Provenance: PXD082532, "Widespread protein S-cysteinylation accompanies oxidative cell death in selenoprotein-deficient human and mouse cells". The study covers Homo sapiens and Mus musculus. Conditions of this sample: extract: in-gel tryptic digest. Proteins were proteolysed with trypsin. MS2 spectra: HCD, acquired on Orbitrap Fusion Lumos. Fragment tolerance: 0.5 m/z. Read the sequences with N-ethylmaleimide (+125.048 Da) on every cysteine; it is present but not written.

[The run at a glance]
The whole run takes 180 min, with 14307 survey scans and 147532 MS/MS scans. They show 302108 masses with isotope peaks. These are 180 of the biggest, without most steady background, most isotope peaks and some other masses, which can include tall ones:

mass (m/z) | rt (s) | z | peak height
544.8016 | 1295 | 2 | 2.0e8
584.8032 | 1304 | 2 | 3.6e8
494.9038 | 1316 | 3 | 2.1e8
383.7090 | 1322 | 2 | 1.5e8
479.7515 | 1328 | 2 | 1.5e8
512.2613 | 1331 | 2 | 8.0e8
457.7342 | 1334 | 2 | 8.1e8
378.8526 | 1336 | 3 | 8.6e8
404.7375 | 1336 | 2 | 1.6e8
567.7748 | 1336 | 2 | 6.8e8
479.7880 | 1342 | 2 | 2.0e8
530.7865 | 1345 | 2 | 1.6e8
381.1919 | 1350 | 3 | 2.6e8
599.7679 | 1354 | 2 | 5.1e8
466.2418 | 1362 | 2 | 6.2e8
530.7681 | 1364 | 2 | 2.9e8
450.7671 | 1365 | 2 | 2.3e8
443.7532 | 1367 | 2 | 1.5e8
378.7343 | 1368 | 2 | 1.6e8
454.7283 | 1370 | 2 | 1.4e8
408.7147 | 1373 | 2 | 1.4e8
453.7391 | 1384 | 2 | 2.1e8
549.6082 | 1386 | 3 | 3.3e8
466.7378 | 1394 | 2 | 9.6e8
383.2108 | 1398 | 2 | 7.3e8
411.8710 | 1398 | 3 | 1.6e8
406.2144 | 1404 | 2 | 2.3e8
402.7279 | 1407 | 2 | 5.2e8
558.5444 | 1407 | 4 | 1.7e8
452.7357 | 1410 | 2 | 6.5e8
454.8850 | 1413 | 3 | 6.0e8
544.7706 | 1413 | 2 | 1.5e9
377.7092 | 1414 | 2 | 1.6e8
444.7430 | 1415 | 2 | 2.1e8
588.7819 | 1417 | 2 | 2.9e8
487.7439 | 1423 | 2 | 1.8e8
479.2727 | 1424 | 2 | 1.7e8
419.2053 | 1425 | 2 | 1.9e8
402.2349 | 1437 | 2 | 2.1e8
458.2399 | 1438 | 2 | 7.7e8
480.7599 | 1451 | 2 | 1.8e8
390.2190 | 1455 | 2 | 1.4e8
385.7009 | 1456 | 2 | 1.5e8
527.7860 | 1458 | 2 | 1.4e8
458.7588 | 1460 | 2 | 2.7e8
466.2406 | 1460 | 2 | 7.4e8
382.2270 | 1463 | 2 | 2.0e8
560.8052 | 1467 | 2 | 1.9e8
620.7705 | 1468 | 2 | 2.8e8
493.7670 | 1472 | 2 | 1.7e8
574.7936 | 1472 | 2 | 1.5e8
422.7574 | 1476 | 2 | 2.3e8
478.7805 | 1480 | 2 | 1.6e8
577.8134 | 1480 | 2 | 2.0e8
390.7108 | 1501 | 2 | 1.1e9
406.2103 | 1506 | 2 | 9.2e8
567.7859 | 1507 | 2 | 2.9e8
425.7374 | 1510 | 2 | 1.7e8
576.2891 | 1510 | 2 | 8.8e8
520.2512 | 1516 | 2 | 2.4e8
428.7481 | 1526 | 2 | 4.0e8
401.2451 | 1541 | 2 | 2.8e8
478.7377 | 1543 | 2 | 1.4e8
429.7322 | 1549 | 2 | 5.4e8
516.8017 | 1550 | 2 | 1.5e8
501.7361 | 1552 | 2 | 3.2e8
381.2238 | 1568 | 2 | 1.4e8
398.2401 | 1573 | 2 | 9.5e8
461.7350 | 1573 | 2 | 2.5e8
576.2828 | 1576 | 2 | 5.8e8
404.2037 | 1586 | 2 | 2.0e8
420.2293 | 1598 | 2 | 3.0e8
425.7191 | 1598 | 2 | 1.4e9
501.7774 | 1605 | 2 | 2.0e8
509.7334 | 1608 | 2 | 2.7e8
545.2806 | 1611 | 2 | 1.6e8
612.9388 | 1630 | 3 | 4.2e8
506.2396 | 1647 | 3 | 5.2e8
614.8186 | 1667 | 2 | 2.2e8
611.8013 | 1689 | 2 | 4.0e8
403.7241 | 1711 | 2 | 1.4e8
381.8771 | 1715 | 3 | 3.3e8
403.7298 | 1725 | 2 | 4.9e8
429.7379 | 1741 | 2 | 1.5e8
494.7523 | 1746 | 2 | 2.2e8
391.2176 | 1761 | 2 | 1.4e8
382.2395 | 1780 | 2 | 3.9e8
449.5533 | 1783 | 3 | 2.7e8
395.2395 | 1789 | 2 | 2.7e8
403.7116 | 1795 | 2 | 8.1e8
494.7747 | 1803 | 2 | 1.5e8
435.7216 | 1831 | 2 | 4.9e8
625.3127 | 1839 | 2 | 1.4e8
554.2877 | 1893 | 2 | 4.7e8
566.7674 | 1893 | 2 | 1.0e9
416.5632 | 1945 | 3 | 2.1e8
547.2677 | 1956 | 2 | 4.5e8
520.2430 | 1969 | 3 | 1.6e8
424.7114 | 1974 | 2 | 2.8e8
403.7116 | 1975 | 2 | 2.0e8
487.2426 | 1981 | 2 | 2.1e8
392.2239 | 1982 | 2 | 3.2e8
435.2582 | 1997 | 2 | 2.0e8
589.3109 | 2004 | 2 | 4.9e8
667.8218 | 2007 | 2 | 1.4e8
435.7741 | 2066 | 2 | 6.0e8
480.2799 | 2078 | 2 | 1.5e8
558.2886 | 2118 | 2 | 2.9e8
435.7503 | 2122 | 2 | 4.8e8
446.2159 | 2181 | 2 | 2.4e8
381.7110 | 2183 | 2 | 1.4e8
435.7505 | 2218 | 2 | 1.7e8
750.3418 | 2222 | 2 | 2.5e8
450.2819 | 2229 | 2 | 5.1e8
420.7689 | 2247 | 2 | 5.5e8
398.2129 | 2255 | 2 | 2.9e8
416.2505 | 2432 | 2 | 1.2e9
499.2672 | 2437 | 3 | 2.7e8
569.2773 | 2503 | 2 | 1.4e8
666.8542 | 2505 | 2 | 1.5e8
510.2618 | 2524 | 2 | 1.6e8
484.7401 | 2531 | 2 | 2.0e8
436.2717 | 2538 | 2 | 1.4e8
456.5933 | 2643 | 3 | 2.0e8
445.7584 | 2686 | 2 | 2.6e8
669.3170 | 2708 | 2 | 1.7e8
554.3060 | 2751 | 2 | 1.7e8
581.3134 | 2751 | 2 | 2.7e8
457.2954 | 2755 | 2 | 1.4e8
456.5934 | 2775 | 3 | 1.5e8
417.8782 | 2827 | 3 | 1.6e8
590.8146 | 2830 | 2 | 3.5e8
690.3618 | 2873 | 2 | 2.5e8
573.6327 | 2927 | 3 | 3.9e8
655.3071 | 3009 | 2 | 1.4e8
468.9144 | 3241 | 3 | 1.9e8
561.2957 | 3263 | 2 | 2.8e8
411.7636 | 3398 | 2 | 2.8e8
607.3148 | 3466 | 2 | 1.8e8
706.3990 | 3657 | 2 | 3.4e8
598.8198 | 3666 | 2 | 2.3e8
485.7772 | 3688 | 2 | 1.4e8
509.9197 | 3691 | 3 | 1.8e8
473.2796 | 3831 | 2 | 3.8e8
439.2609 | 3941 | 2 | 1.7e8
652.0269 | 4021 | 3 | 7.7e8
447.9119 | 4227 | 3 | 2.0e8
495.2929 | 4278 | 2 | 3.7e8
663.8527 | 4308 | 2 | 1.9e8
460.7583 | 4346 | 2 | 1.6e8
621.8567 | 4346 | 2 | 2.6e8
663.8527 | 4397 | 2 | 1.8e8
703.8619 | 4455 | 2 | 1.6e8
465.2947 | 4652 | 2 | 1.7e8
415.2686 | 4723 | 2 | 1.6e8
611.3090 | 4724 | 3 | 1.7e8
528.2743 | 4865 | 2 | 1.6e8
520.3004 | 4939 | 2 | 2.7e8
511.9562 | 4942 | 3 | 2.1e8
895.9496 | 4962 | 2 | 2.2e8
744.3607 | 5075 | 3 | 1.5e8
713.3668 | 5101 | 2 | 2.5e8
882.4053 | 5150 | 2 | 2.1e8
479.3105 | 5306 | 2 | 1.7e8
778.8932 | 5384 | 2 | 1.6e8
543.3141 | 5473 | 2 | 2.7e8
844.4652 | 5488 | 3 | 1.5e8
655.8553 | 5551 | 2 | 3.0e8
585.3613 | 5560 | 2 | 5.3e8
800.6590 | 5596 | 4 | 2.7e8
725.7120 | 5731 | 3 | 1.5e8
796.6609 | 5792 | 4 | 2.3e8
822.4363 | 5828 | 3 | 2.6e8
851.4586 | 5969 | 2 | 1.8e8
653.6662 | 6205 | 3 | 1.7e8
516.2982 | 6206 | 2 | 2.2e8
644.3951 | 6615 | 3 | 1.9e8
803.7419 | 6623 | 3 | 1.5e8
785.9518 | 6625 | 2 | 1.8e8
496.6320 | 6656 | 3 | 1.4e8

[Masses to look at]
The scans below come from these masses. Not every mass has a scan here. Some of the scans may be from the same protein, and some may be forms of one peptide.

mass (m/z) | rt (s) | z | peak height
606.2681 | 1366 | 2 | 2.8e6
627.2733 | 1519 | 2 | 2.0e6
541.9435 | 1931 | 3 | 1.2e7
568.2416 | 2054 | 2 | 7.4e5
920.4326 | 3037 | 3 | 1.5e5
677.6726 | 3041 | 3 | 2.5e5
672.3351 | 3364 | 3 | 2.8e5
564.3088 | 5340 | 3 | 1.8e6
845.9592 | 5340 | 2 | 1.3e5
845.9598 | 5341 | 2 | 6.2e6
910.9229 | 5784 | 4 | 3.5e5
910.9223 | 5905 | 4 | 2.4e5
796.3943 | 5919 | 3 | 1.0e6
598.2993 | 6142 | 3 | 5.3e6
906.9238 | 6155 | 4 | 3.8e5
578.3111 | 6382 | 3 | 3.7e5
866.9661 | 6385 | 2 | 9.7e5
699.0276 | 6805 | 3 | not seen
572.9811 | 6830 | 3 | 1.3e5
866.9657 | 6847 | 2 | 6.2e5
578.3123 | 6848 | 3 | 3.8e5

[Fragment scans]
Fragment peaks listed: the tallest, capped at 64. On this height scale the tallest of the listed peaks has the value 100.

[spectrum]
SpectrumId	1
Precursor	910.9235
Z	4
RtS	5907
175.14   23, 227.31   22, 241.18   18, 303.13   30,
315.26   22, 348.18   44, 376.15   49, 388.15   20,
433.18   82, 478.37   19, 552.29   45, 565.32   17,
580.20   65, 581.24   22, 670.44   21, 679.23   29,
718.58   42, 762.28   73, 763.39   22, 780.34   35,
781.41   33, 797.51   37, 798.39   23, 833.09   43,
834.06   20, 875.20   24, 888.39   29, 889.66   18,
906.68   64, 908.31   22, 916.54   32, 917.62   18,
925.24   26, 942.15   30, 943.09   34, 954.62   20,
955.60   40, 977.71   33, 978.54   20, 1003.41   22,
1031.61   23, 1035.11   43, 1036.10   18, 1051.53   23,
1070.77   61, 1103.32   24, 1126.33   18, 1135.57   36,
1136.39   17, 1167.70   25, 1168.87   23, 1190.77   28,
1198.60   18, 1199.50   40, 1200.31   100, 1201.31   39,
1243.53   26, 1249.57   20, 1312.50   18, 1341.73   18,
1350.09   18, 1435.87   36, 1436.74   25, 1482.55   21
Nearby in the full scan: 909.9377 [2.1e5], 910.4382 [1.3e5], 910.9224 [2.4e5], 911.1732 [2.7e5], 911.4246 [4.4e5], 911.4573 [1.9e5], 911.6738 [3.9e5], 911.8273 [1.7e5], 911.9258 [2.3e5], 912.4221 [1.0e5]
Candidates, best first:
1. CFGFVTYSNVEEADAAM[Oxidation]AASPHAVDGNTVELKR [99%]
Protein: Heterogeneous nuclear ribonucleoprotein A0 (HNRNPA0, Q13151, Homo sapiens)
Assignments:
- 175.14: y1
- 303.13: y2
- 916.54: y8
- 1031.61: y9
- 1435.87: y13
- 718.58: y13++
- 797.51: y15++
- 833.09: y16++
- 942.15: y18++
- 977.71: y19++
- 1035.11: y20++
- 1070.77: y21++
- 1199.50: y23++
- 1249.57: y24++
- 1350.09: y26++
- 954.62: y27+++
- 376.15: b2
- 433.18: b3
- 580.20: b4
- 679.23: b5
- 780.34: b6
- 1243.53: b10
- 1103.32: b20++
- 1190.77: y23-H2O++
- 348.18: a2
- 581.24: b4 M+1
- 917.62: y8 M+1
- 1436.74: y13 M+1

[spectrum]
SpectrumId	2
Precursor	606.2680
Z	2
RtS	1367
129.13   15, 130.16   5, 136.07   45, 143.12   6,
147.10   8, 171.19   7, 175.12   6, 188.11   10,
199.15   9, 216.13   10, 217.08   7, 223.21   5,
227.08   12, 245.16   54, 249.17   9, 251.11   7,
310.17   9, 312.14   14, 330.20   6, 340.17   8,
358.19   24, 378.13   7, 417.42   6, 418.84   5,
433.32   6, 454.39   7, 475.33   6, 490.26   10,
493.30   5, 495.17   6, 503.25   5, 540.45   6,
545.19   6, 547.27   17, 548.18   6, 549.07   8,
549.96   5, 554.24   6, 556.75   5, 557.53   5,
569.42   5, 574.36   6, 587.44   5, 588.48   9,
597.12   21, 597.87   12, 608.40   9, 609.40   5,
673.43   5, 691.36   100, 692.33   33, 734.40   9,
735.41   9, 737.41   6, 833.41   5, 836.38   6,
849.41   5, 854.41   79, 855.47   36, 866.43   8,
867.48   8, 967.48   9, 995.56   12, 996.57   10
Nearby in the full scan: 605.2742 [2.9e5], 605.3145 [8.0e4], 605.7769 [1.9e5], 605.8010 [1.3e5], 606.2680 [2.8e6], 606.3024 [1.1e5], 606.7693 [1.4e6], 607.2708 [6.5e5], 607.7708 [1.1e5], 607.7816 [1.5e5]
Candidates, best first:
1. EDIYSGGGGGGSR [99%]
Protein: Heterogeneous nuclear ribonucleoprotein A0 (HNRNPA0, Q13151, Homo sapiens)
Assignments:
- 175.12: y1
- 433.32: y5
- 490.26: y6
- 547.27: y7
- 691.36: y9
- 854.41: y10
- 967.48: y11
- 245.16: b2
- 358.19: b3
- 608.40: b5
- 673.43: y9-H2O
- 227.08: b2-H2O
- 340.17: b3-H2O
- 503.25: b4-H2O
- 330.20: a3
- 493.30: a4
- 597.12: precursor-H2O++
- 136.07: immonium Y
- 548.18: y7 M+1
- 692.33: y9 M+1
- 855.47: y10 M+1

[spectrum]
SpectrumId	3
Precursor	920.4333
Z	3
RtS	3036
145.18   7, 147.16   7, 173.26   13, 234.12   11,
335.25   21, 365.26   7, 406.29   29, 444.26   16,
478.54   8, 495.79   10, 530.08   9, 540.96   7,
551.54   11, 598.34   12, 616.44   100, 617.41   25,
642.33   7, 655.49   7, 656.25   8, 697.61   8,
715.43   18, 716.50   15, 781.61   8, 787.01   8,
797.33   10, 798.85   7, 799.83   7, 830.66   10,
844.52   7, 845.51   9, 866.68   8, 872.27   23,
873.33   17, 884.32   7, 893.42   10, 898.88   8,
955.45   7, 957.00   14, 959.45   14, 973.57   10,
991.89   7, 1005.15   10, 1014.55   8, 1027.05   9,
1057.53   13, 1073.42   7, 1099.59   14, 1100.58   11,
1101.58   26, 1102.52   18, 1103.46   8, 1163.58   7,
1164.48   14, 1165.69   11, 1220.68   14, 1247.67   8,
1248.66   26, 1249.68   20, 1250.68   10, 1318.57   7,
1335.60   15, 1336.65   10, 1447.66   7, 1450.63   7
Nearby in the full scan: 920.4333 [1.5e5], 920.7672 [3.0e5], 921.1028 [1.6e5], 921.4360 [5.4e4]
Candidates, best first:
1. SLSRPTTETQFSNM[Oxidation]GM[Oxidation]EDVPLATSK [99%]
Protein: Spermatogenesis-associated serine-rich protein 2 (SPATS2, Q86XZ4, Homo sapiens)
Assignments:
- 147.16: y1
- 234.12: y2
- 335.25: y3
- 406.29: y4
- 616.44: y6
- 715.43: y7
- 959.45: y9
- 1163.58: y11
- 656.25: y12++
- 444.26: b4
- 642.33: b6
- 973.57: b9
- 1101.58: b10
- 551.54: b10++
- 1248.66: b11
- 1335.60: b12
- 798.85: b14++
- 598.34: y6-H2O
- 955.45: b9-H2O
- 1318.57: b12-NH3
- 844.52: a8
- 1220.68: a11
- 617.41: y6 M+1
- 1102.52: b10 M+1
- 1249.68: b11 M+1

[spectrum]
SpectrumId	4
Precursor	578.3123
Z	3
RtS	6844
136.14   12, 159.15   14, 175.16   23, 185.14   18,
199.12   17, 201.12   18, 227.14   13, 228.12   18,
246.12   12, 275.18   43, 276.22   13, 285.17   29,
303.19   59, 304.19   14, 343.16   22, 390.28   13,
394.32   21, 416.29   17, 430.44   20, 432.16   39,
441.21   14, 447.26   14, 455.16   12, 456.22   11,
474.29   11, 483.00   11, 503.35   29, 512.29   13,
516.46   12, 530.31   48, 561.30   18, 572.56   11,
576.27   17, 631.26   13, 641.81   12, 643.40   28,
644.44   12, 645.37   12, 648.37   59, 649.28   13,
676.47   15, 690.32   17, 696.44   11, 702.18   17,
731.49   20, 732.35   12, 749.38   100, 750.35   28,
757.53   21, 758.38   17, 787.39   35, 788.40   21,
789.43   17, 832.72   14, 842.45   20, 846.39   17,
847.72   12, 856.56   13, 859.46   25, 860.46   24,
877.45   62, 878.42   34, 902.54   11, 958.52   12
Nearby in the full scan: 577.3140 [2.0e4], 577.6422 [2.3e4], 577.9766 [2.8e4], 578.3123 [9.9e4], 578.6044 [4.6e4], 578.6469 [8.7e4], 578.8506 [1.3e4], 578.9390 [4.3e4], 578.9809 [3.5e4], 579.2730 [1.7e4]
Candidates, best first:
1. [Acetyl]-LFIGGLNVQTSESGLR [85%]
Protein: Heterogeneous nuclear ribonucleoprotein A0 (HNRNPA0, Q13151, Homo sapiens)
Assignments:
- 175.16: y1
- 432.16: y4
- 561.30: y5
- 648.37: y6
- 749.38: y7
- 877.45: y8
- 303.19: b2
- 416.29: b3
- 530.31: b5
- 643.40: b6
- 757.53: b7
- 856.56: b8
- 285.17: b2-H2O
- 512.29: b5-H2O
- 275.18: a2
- 572.56: precursor-H2O+++
- 644.44: b6 M+1
- 649.28: y6 M+1
- 750.35: y7 M+1
- 878.42: y8 M+1

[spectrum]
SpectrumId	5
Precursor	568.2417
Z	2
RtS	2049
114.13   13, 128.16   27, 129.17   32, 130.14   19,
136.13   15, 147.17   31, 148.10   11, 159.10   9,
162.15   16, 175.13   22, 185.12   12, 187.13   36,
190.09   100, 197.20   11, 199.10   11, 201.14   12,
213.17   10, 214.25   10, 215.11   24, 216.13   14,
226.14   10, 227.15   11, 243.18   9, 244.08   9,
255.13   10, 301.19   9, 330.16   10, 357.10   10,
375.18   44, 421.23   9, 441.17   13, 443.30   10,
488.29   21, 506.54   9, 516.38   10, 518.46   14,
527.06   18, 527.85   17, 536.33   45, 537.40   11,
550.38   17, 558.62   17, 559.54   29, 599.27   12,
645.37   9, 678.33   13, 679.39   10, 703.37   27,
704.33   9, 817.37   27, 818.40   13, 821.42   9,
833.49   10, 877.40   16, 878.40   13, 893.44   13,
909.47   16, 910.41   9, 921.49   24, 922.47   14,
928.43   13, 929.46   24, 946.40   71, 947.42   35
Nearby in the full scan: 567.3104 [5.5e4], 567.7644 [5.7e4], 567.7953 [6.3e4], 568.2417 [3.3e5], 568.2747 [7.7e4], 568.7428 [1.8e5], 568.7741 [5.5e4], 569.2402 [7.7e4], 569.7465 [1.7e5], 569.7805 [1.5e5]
Candidates, best first:
1. [Acetyl]-M[Oxidation]ENSQLCK [99%]
Protein: Heterogeneous nuclear ribonucleoprotein A0 (HNRNPA0, Q13151, Homo sapiens)
Assignments:
- 147.17: y1
- 375.18: y2
- 488.29: y3
- 703.37: y5
- 817.37: y6
- 946.40: y7
- 190.09: b1
- 129.17: y1-H2O
- 599.27: y4-NH3
- 928.43: y7-H2O
- 929.46: y7-NH3
- 301.19: b2-H2O
- 162.15: a1
- 559.54: precursor-H2O++
- 704.33: y5 M+1
- 818.40: y6 M+1
- 947.42: y7 M+1

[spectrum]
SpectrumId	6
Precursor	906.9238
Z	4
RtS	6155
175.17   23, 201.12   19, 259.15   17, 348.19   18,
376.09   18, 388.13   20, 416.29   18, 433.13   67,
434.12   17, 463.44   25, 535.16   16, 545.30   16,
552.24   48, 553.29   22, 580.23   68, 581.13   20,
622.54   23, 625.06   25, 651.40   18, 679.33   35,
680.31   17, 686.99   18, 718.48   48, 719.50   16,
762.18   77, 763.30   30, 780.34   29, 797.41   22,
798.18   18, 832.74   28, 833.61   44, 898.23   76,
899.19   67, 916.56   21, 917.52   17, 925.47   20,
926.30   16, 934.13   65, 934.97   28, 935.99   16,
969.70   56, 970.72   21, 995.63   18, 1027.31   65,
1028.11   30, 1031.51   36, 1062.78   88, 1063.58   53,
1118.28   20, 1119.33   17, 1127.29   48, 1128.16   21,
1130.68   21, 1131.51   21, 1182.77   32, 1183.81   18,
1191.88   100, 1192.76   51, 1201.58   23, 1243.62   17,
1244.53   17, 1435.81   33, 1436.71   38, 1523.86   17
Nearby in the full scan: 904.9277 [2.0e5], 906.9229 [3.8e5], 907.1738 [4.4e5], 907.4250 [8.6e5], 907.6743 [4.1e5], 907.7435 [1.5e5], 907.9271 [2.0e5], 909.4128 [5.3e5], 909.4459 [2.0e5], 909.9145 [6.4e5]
Compared with scan 1, the neutral mass is about 16.00 Da lighter. The peaks in common include scan 1's b6, b10, y1, y8, y9, y13, y13++ and y15++. Moved by the same mass, divided by the ion's charge: scan 1's y18++ to 934.13, y19++ to 969.70, y20++ to 1027.31, y21++ to 1062.78, y23++ to 1191.88.
Candidates, best first:
1. CFGFVTYSNVEEADAAMAASPHAVDGNTVELKR [99%]
Protein: Heterogeneous nuclear ribonucleoprotein A0 (HNRNPA0, Q13151, Homo sapiens)
Assignments:
- 175.17: y1
- 416.29: y3
- 545.30: y4
- 916.56: y8
- 1031.51: y9
- 1130.68: y10
- 1201.58: y11
- 1435.81: y13
- 718.48: y13++
- 797.41: y15++
- 898.23: y17++
- 934.13: y18++
- 969.70: y19++
- 1027.31: y20++
- 1062.78: y21++
- 1127.29: y22++
- 1191.88: y23++
- 376.09: b2
- 433.13: b3
- 580.23: b4
- 679.33: b5
- 780.34: b6
- 1243.62: b10
- 686.99: b11++
- 1118.28: y22-H2O++
- 201.12: a1
- 348.19: a2
- 552.24: a4
- 434.12: b3 M+1
- 581.13: b4 M+1
- 680.31: b5 M+1

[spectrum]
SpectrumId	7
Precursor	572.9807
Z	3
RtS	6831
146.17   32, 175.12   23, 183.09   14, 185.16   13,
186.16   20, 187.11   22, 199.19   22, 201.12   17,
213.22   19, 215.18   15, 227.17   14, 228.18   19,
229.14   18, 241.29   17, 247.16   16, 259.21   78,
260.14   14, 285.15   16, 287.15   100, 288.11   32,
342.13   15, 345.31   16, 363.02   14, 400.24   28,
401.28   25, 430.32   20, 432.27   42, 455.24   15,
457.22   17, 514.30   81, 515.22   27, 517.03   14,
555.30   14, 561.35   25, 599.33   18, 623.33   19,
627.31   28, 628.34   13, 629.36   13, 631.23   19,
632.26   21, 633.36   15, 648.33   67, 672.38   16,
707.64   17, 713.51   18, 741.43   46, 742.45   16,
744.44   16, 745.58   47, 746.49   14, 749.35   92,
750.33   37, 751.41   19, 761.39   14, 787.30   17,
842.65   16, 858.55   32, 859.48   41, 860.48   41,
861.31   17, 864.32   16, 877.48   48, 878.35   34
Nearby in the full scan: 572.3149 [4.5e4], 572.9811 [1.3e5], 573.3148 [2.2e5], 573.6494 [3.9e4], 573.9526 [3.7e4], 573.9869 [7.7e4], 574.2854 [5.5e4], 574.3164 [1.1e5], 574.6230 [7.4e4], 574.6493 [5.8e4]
Compared with scan 4, the neutral mass is about 15.99 Da lighter. The peaks in common include that scan's y1, y4, y5, y6, y7 and y8. Moved by the same mass: scan 4's b2 to 287.15, b3 to 400.24, b5 to 514.30, b6 to 627.31, b7 to 741.43.
Candidates, best first:
1. [Delta:H(2)C(2)]-LFIGGLNVQTSESGLR [90%]
Protein: Heterogeneous nuclear ribonucleoprotein A0 (HNRNPA0, Q13151, Homo sapiens)
Assignments:
- 175.12: y1
- 345.31: y3
- 432.27: y4
- 561.35: y5
- 648.33: y6
- 749.35: y7
- 877.48: y8
- 287.15: b2
- 400.24: b3
- 457.22: b4
- 514.30: b5
- 627.31: b6
- 741.43: b7
- 259.21: a2
- 515.22: b5 M+1
- 628.34: b6 M+1
- 742.45: b7 M+1
- 750.33: y7 M+1
- 878.35: y8 M+1

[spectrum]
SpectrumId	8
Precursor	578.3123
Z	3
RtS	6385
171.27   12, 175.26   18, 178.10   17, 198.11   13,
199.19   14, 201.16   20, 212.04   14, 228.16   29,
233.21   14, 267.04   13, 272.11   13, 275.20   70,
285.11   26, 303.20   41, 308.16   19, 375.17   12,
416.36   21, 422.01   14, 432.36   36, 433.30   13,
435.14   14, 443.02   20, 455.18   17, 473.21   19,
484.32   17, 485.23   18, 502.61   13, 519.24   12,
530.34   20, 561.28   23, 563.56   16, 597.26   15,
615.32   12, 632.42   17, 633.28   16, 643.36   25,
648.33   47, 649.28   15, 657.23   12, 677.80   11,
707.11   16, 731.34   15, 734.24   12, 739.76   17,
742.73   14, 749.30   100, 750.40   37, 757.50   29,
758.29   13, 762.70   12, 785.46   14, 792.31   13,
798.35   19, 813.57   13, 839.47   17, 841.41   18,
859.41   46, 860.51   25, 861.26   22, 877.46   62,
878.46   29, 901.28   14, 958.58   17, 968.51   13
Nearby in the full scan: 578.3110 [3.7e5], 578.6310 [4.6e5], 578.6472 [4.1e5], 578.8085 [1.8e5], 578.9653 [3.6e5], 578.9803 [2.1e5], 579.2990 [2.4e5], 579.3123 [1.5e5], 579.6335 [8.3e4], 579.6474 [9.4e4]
Same precursor as scan 4, but 8 min earlier. The peaks in common include scan 4's b6, b7, y1, y4, y5, y6, y7 and y8.
Candidates, best first:
1. [Acetyl]-LFIGGLNVQTSESGLR [90%]
Protein: Heterogeneous nuclear ribonucleoprotein A0 (HNRNPA0, Q13151, Homo sapiens)
Assignments:
- 175.26: y1
- 432.36: y4
- 561.28: y5
- 648.33: y6
- 749.30: y7
- 375.17: y7++
- 877.46: y8
- 303.20: b2
- 416.36: b3
- 473.21: b4
- 530.34: b5
- 643.36: b6
- 757.50: b7
- 275.20: a2
- 433.30: y4 M+1
- 649.28: y6 M+1
- 750.40: y7 M+1
- 878.46: y8 M+1

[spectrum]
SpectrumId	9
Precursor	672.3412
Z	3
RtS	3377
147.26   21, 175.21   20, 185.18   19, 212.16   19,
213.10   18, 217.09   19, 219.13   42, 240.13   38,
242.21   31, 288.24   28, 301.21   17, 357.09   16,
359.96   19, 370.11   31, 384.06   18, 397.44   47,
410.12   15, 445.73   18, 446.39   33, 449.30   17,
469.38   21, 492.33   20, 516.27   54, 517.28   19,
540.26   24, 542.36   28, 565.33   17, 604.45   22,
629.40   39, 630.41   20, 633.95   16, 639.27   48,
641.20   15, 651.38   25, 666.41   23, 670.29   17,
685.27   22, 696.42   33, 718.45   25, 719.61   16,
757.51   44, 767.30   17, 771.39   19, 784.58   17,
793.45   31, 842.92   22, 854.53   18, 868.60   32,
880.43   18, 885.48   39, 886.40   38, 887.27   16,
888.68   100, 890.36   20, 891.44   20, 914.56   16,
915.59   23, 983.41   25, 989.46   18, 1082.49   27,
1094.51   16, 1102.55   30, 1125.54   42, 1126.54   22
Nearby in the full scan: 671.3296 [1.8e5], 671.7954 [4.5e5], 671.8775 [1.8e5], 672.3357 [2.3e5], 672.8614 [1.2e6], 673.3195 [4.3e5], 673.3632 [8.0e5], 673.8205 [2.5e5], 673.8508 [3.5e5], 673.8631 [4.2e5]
Candidates, best first:
1. MTHVAVQM[Oxidation]SEQQLVELR [99%]
Protein: Spermatogenesis-associated serine-rich protein 2 (SPATS2, Q86XZ4, Homo sapiens)
Assignments:
- 175.21: y1
- 288.24: y2
- 516.27: y4
- 629.40: y5
- 757.51: y6
- 885.48: y7
- 370.11: b3
- 540.26: b5
- 639.27: b6
- 767.30: b7
- 983.41: b9-H2O
- 492.33: b9-H2O++
- 666.41: precursor-H2O+++
- 517.28: y4 M+1
- 630.41: y5 M+1

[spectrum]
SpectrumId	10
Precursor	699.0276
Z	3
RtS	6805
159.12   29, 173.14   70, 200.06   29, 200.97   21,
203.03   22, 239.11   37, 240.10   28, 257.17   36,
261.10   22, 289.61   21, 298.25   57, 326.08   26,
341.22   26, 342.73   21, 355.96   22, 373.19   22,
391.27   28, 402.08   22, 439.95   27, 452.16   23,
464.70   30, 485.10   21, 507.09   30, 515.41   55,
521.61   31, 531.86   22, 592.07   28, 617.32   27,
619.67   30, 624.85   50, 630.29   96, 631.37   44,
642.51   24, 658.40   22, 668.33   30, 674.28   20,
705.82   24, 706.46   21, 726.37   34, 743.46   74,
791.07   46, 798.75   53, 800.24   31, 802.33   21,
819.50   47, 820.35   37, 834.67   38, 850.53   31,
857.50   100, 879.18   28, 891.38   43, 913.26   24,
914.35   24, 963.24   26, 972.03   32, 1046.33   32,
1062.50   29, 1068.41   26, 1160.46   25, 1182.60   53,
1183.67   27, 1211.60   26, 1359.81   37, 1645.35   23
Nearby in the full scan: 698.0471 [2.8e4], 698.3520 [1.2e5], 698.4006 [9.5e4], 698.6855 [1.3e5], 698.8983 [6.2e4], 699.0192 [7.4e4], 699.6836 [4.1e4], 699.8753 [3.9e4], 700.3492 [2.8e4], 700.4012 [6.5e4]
Candidates, best first:
1. KYVFFLDPCNLDLINR [99%]
Protein: Choline transporter-like protein 1 (SLC44A1, Q8WWI5, Homo sapiens)
Assignments:
- 515.41: y4
- 630.29: y5
- 743.46: y6
- 857.50: y7
- 1182.60: y9
- 592.07: y9++
- 705.82: y11++
- 391.27: b3
- 619.67: b9++
- 791.07: b12++
- 373.19: b3-H2O
- 631.37: y5 M+1
- 1183.67: y9 M+1

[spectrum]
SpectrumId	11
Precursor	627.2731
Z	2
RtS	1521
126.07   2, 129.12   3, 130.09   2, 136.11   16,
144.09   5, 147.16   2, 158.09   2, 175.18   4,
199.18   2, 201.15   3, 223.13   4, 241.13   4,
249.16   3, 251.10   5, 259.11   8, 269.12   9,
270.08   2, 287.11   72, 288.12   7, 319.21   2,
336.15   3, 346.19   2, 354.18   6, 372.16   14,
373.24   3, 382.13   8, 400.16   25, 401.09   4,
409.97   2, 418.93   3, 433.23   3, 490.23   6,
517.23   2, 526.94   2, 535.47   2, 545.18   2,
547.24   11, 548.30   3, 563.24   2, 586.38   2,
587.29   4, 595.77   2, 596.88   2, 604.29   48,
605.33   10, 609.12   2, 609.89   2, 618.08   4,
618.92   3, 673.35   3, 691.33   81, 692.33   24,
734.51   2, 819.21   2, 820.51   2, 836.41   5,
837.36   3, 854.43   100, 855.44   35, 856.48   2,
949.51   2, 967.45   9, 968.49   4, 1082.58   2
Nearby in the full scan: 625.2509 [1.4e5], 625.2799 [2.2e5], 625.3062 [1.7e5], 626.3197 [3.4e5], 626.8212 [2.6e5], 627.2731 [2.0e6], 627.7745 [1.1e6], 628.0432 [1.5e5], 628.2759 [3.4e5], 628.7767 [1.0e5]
Against scan 2, the neutral mass is about 42.01 Da heavier. Shared peaks include scan 2's y1, y5, y6, y7, y9, y10 and y11. Shifted by that mass: that scan's b2 to 287.11, b3 to 400.16.
Candidates, best first:
1. [Acetyl]-EDIYSGGGGGGSR [70%]
Protein: Heterogeneous nuclear ribonucleoprotein A0 (HNRNPA0, Q13151, Homo sapiens), if the peptide is right
Assignments:
- 175.18: y1
- 319.21: y3
- 433.23: y5
- 490.23: y6
- 547.24: y7
- 604.29: y8
- 691.33: y9
- 854.43: y10
- 967.45: y11
- 1082.58: y12
- 287.11: b2
- 400.16: b3
- 563.24: b4
- 587.29: y8-NH3
- 673.35: y9-H2O
- 836.41: y10-H2O
- 269.12: b2-H2O
- 382.13: b3-H2O
- 545.18: b4-H2O
- 144.09: a1
- 259.11: a2
- 372.16: a3
- 136.11: immonium Y
- 401.09: b3 M+1
- 548.30: y7 M+1
- 605.33: y8 M+1
- 692.33: y9 M+1
- 855.44: y10 M+1
- 968.49: y11 M+1

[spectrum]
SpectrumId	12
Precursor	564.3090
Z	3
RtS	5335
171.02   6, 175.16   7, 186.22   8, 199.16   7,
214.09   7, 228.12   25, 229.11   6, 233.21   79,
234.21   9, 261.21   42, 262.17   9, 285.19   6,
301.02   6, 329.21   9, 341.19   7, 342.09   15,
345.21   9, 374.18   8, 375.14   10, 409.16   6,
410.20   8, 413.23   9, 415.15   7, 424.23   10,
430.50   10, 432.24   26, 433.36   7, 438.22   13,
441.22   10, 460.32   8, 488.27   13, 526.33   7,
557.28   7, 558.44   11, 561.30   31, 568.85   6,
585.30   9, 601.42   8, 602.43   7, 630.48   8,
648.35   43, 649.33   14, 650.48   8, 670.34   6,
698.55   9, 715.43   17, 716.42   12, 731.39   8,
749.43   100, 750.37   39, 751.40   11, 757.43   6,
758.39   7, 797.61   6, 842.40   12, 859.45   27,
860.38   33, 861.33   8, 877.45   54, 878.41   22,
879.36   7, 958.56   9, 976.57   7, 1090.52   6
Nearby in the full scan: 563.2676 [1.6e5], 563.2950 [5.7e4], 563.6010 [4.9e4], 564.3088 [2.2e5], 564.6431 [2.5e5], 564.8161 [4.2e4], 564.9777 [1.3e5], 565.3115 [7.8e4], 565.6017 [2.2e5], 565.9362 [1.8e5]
Compared with scan 7, this peptide measures about 26.02 Da lighter. Recurring here: that scan's y1, y3, y4, y5, y6, y7 and y8. Shifted by that mass: scan 7's b2 to 261.21, b3 to 374.18, b5 to 488.27, b6 to 601.42, b7 to 715.43.
Candidates, best first:
1. LFIGGLNVQTSESGLR [99%]
Protein: Heterogeneous nuclear ribonucleoprotein A0 (HNRNPA0, Q13151, Homo sapiens)
Assignments:
- 175.16: y1
- 345.21: y3
- 432.24: y4
- 561.30: y5
- 648.35: y6
- 749.43: y7
- 375.14: y7++
- 877.45: y8
- 976.57: y9
- 1090.52: y10
- 261.21: b2
- 374.18: b3
- 488.27: b5
- 601.42: b6
- 715.43: b7
- 415.15: y4-NH3
- 731.39: y7-H2O
- 859.45: y8-H2O
- 860.38: y8-NH3
- 958.56: y9-H2O
- 413.23: b4-H2O
- 233.21: a2
- 460.32: a5
- 558.44: precursor-H2O+++
- 433.36: y4 M+1
- 649.33: y6 M+1
- 750.37: y7 M+1
- 861.33: y8-NH3 M+1
- 878.41: y8 M+1

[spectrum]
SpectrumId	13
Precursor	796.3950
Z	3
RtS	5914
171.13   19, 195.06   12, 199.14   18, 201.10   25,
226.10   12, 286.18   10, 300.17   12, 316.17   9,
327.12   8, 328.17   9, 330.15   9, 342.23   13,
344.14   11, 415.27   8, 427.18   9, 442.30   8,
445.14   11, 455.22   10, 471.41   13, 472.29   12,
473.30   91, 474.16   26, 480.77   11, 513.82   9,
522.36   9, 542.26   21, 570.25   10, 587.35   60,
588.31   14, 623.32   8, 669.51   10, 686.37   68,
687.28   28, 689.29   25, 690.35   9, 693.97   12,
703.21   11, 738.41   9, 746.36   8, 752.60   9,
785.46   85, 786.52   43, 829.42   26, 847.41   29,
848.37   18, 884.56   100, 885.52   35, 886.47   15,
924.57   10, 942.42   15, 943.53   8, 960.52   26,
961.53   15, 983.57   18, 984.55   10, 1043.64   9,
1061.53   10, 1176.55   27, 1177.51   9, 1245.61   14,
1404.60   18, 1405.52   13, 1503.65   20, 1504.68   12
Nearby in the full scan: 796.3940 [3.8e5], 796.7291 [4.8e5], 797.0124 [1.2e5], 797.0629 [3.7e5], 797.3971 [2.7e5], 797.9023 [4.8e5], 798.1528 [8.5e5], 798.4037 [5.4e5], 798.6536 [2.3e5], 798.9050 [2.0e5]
Candidates, best first:
1. GHFEAFGTLTDCVVVVNPQTK [99%]
Protein: Heterogeneous nuclear ribonucleoprotein A0 (HNRNPA0, Q13151, Homo sapiens)
Assignments:
- 473.30: y4
- 587.35: y5
- 686.37: y6
- 785.46: y7
- 884.56: y8
- 983.57: y9
- 195.06: b2
- 342.23: b3
- 542.26: b5
- 689.29: b6
- 746.36: b7
- 847.41: b8
- 960.52: b9
- 480.77: b9++
- 1061.53: b10
- 1176.55: b11
- 1404.60: b12
- 1503.65: b13
- 752.60: b13++
- 829.42: b8-H2O
- 942.42: b9-H2O
- 522.36: b10-H2O++
- 693.97: b12-H2O++
- 474.16: y4 M+1
- 588.31: y5 M+1
- 687.28: y6 M+1
- 690.35: b6 M+1
- 786.52: y7 M+1
- 848.37: b8 M+1
- 885.52: y8 M+1
- 943.53: b9-H2O M+1
- 961.53: b9 M+1
- 984.55: y9 M+1
- 1177.51: b11 M+1
- 1405.52: b12 M+1
- 1504.68: b13 M+1

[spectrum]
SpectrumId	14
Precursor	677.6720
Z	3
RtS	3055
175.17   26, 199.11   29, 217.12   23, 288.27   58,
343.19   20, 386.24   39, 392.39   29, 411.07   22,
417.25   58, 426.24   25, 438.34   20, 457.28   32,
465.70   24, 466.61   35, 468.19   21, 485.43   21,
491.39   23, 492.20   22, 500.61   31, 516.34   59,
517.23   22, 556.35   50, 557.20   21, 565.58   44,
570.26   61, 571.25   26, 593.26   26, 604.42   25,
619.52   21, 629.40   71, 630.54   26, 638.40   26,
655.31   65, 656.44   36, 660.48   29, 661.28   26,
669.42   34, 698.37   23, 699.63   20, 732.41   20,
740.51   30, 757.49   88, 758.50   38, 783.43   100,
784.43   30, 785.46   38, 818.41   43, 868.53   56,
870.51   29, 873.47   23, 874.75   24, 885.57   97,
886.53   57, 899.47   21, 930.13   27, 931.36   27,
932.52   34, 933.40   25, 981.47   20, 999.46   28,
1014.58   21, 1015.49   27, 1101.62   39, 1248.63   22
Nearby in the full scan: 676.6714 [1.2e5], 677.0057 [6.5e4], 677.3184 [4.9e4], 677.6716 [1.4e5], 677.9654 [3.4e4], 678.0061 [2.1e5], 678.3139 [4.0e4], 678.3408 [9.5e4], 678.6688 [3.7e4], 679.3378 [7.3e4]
Relative to scan 9, this peptide measures about 15.99 Da heavier. The peaks in common include that scan's y1, y2, y4, y5, y6 and y7. Shifted by that mass: scan 9's b3 to 386.24, b5 to 556.35, b6 to 655.31, b7 to 783.43.
Candidates, best first:
1. M[Oxidation]THVAVQM[Oxidation]SEQQLVELR [99%]
Protein: Spermatogenesis-associated serine-rich protein 2 (SPATS2, Q86XZ4, Homo sapiens)
Assignments:
- 175.17: y1
- 288.27: y2
- 417.25: y3
- 516.34: y4
- 629.40: y5
- 757.49: y6
- 885.57: y7
- 1014.58: y8
- 1101.62: y9
- 1248.63: y10
- 386.24: b3
- 556.35: b5
- 655.31: b6
- 783.43: b7
- 392.39: b7++
- 465.70: b8++
- 740.51: y6-NH3
- 868.53: y7-NH3
- 999.46: b9-H2O
- 517.23: y4 M+1
- 557.20: b5 M+1
- 630.54: y5 M+1
- 656.44: b6 M+1
- 784.43: b7 M+1
- 886.53: y7 M+1

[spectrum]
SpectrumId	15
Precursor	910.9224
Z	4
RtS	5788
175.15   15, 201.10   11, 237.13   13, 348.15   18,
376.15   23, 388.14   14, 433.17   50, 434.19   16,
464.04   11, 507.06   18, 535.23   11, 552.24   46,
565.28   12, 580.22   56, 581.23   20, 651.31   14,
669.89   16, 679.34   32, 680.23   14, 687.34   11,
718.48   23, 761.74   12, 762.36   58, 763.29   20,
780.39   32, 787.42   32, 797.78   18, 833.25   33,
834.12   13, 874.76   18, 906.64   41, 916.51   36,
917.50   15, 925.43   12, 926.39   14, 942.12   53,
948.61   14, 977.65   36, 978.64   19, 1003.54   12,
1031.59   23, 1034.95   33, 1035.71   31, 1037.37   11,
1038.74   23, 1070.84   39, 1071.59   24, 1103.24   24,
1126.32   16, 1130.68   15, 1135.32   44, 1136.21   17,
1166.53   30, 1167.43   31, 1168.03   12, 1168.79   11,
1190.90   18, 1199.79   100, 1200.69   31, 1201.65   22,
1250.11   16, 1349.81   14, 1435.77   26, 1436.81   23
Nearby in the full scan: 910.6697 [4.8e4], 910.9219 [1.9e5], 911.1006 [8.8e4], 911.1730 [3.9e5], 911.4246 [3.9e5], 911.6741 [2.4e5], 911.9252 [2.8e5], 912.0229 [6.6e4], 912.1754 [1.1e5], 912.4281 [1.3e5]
The same precursor as scan 1, but 2 min earlier. Shared peaks include that scan's y13, y13++, y18++, y19++, y20++, y21++, y23++ and y26++.
Candidates, best first:
1. CFGFVTYSNVEEADAAM[Oxidation]AASPHAVDGNTVELKR [99%]
Protein: Heterogeneous nuclear ribonucleoprotein A0 (HNRNPA0, Q13151, Homo sapiens)
Assignments:
- 175.15: y1
- 916.51: y8
- 1031.59: y9
- 1130.68: y10
- 1201.65: y11
- 669.89: y12++
- 1435.77: y13
- 718.48: y13++
- 942.12: y18++
- 977.65: y19++
- 1034.95: y20++
- 1070.84: y21++
- 1135.32: y22++
- 1199.79: y23++
- 1349.81: y26++
- 376.15: b2
- 433.17: b3
- 580.22: b4
- 679.34: b5
- 780.39: b6
- 762.36: b6-H2O
- 925.43: b7-H2O
- 201.10: a1
- 348.15: a2
- 552.24: a4
- 651.31: a5
- 833.25: y16++ or y24+++
- 434.19: b3 M+1
- 581.23: b4 M+1
- 680.23: b5 M+1
- 763.29: b6-H2O M+1
- 917.50: y8 M+1
- 1436.81: y13 M+1

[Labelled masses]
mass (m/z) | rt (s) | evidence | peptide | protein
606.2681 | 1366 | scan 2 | EDIYSGGGGGGSR | HNRNPA0
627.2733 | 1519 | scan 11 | [Acetyl]-EDIYSGGGGGGSR (uncertain) | HNRNPA0, if the peptide is right
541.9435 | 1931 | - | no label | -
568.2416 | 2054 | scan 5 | [Acetyl]-M[Oxidation]ENSQLCK | HNRNPA0
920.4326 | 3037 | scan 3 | SLSRPTTETQFSNM[Oxidation]GM[Oxidation]EDVPLATSK | SPATS2
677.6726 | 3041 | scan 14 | M[Oxidation]THVAVQM[Oxidation]SEQQLVELR | SPATS2
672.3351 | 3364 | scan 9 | MTHVAVQM[Oxidation]SEQQLVELR | SPATS2
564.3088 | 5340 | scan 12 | LFIGGLNVQTSESGLR | HNRNPA0
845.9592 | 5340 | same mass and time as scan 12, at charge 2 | LFIGGLNVQTSESGLR | HNRNPA0
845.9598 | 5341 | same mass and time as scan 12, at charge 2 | LFIGGLNVQTSESGLR | HNRNPA0
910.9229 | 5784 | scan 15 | CFGFVTYSNVEEADAAM[Oxidation]AASPHAVDGNTVELKR | HNRNPA0
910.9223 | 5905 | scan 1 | CFGFVTYSNVEEADAAM[Oxidation]AASPHAVDGNTVELKR | HNRNPA0
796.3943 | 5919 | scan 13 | GHFEAFGTLTDCVVVVNPQTK | HNRNPA0
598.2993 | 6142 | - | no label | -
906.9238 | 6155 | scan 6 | CFGFVTYSNVEEADAAMAASPHAVDGNTVELKR | HNRNPA0
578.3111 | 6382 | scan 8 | [Acetyl]-LFIGGLNVQTSESGLR | HNRNPA0
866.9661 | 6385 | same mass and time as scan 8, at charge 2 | [Acetyl]-LFIGGLNVQTSESGLR | HNRNPA0
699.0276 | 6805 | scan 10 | KYVFFLDPCNLDLINR | SLC44A1
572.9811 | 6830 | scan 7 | [Delta:H(2)C(2)]-LFIGGLNVQTSESGLR | HNRNPA0
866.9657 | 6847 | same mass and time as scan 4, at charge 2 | [Acetyl]-LFIGGLNVQTSESGLR | HNRNPA0
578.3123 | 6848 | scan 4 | [Acetyl]-LFIGGLNVQTSESGLR | HNRNPA0

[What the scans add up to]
- Scans 1, 2, 4, 5, 6, 7, 8, 12, 13 and 15: 5 peptides of Heterogeneous nuclear ribonucleoprotein A0 (HNRNPA0, Q13151, Homo sapiens). These scans cover residues 1-45, 49-81 and 177-189 of its 305 residues. Scan 11 may belong here too.
- Scans 3, 9 and 14: 2 peptides of Spermatogenesis-associated serine-rich protein 2 (SPATS2, Q86XZ4, Homo sapiens). These scans cover residues 208-232 and 316-332 of its 545 residues.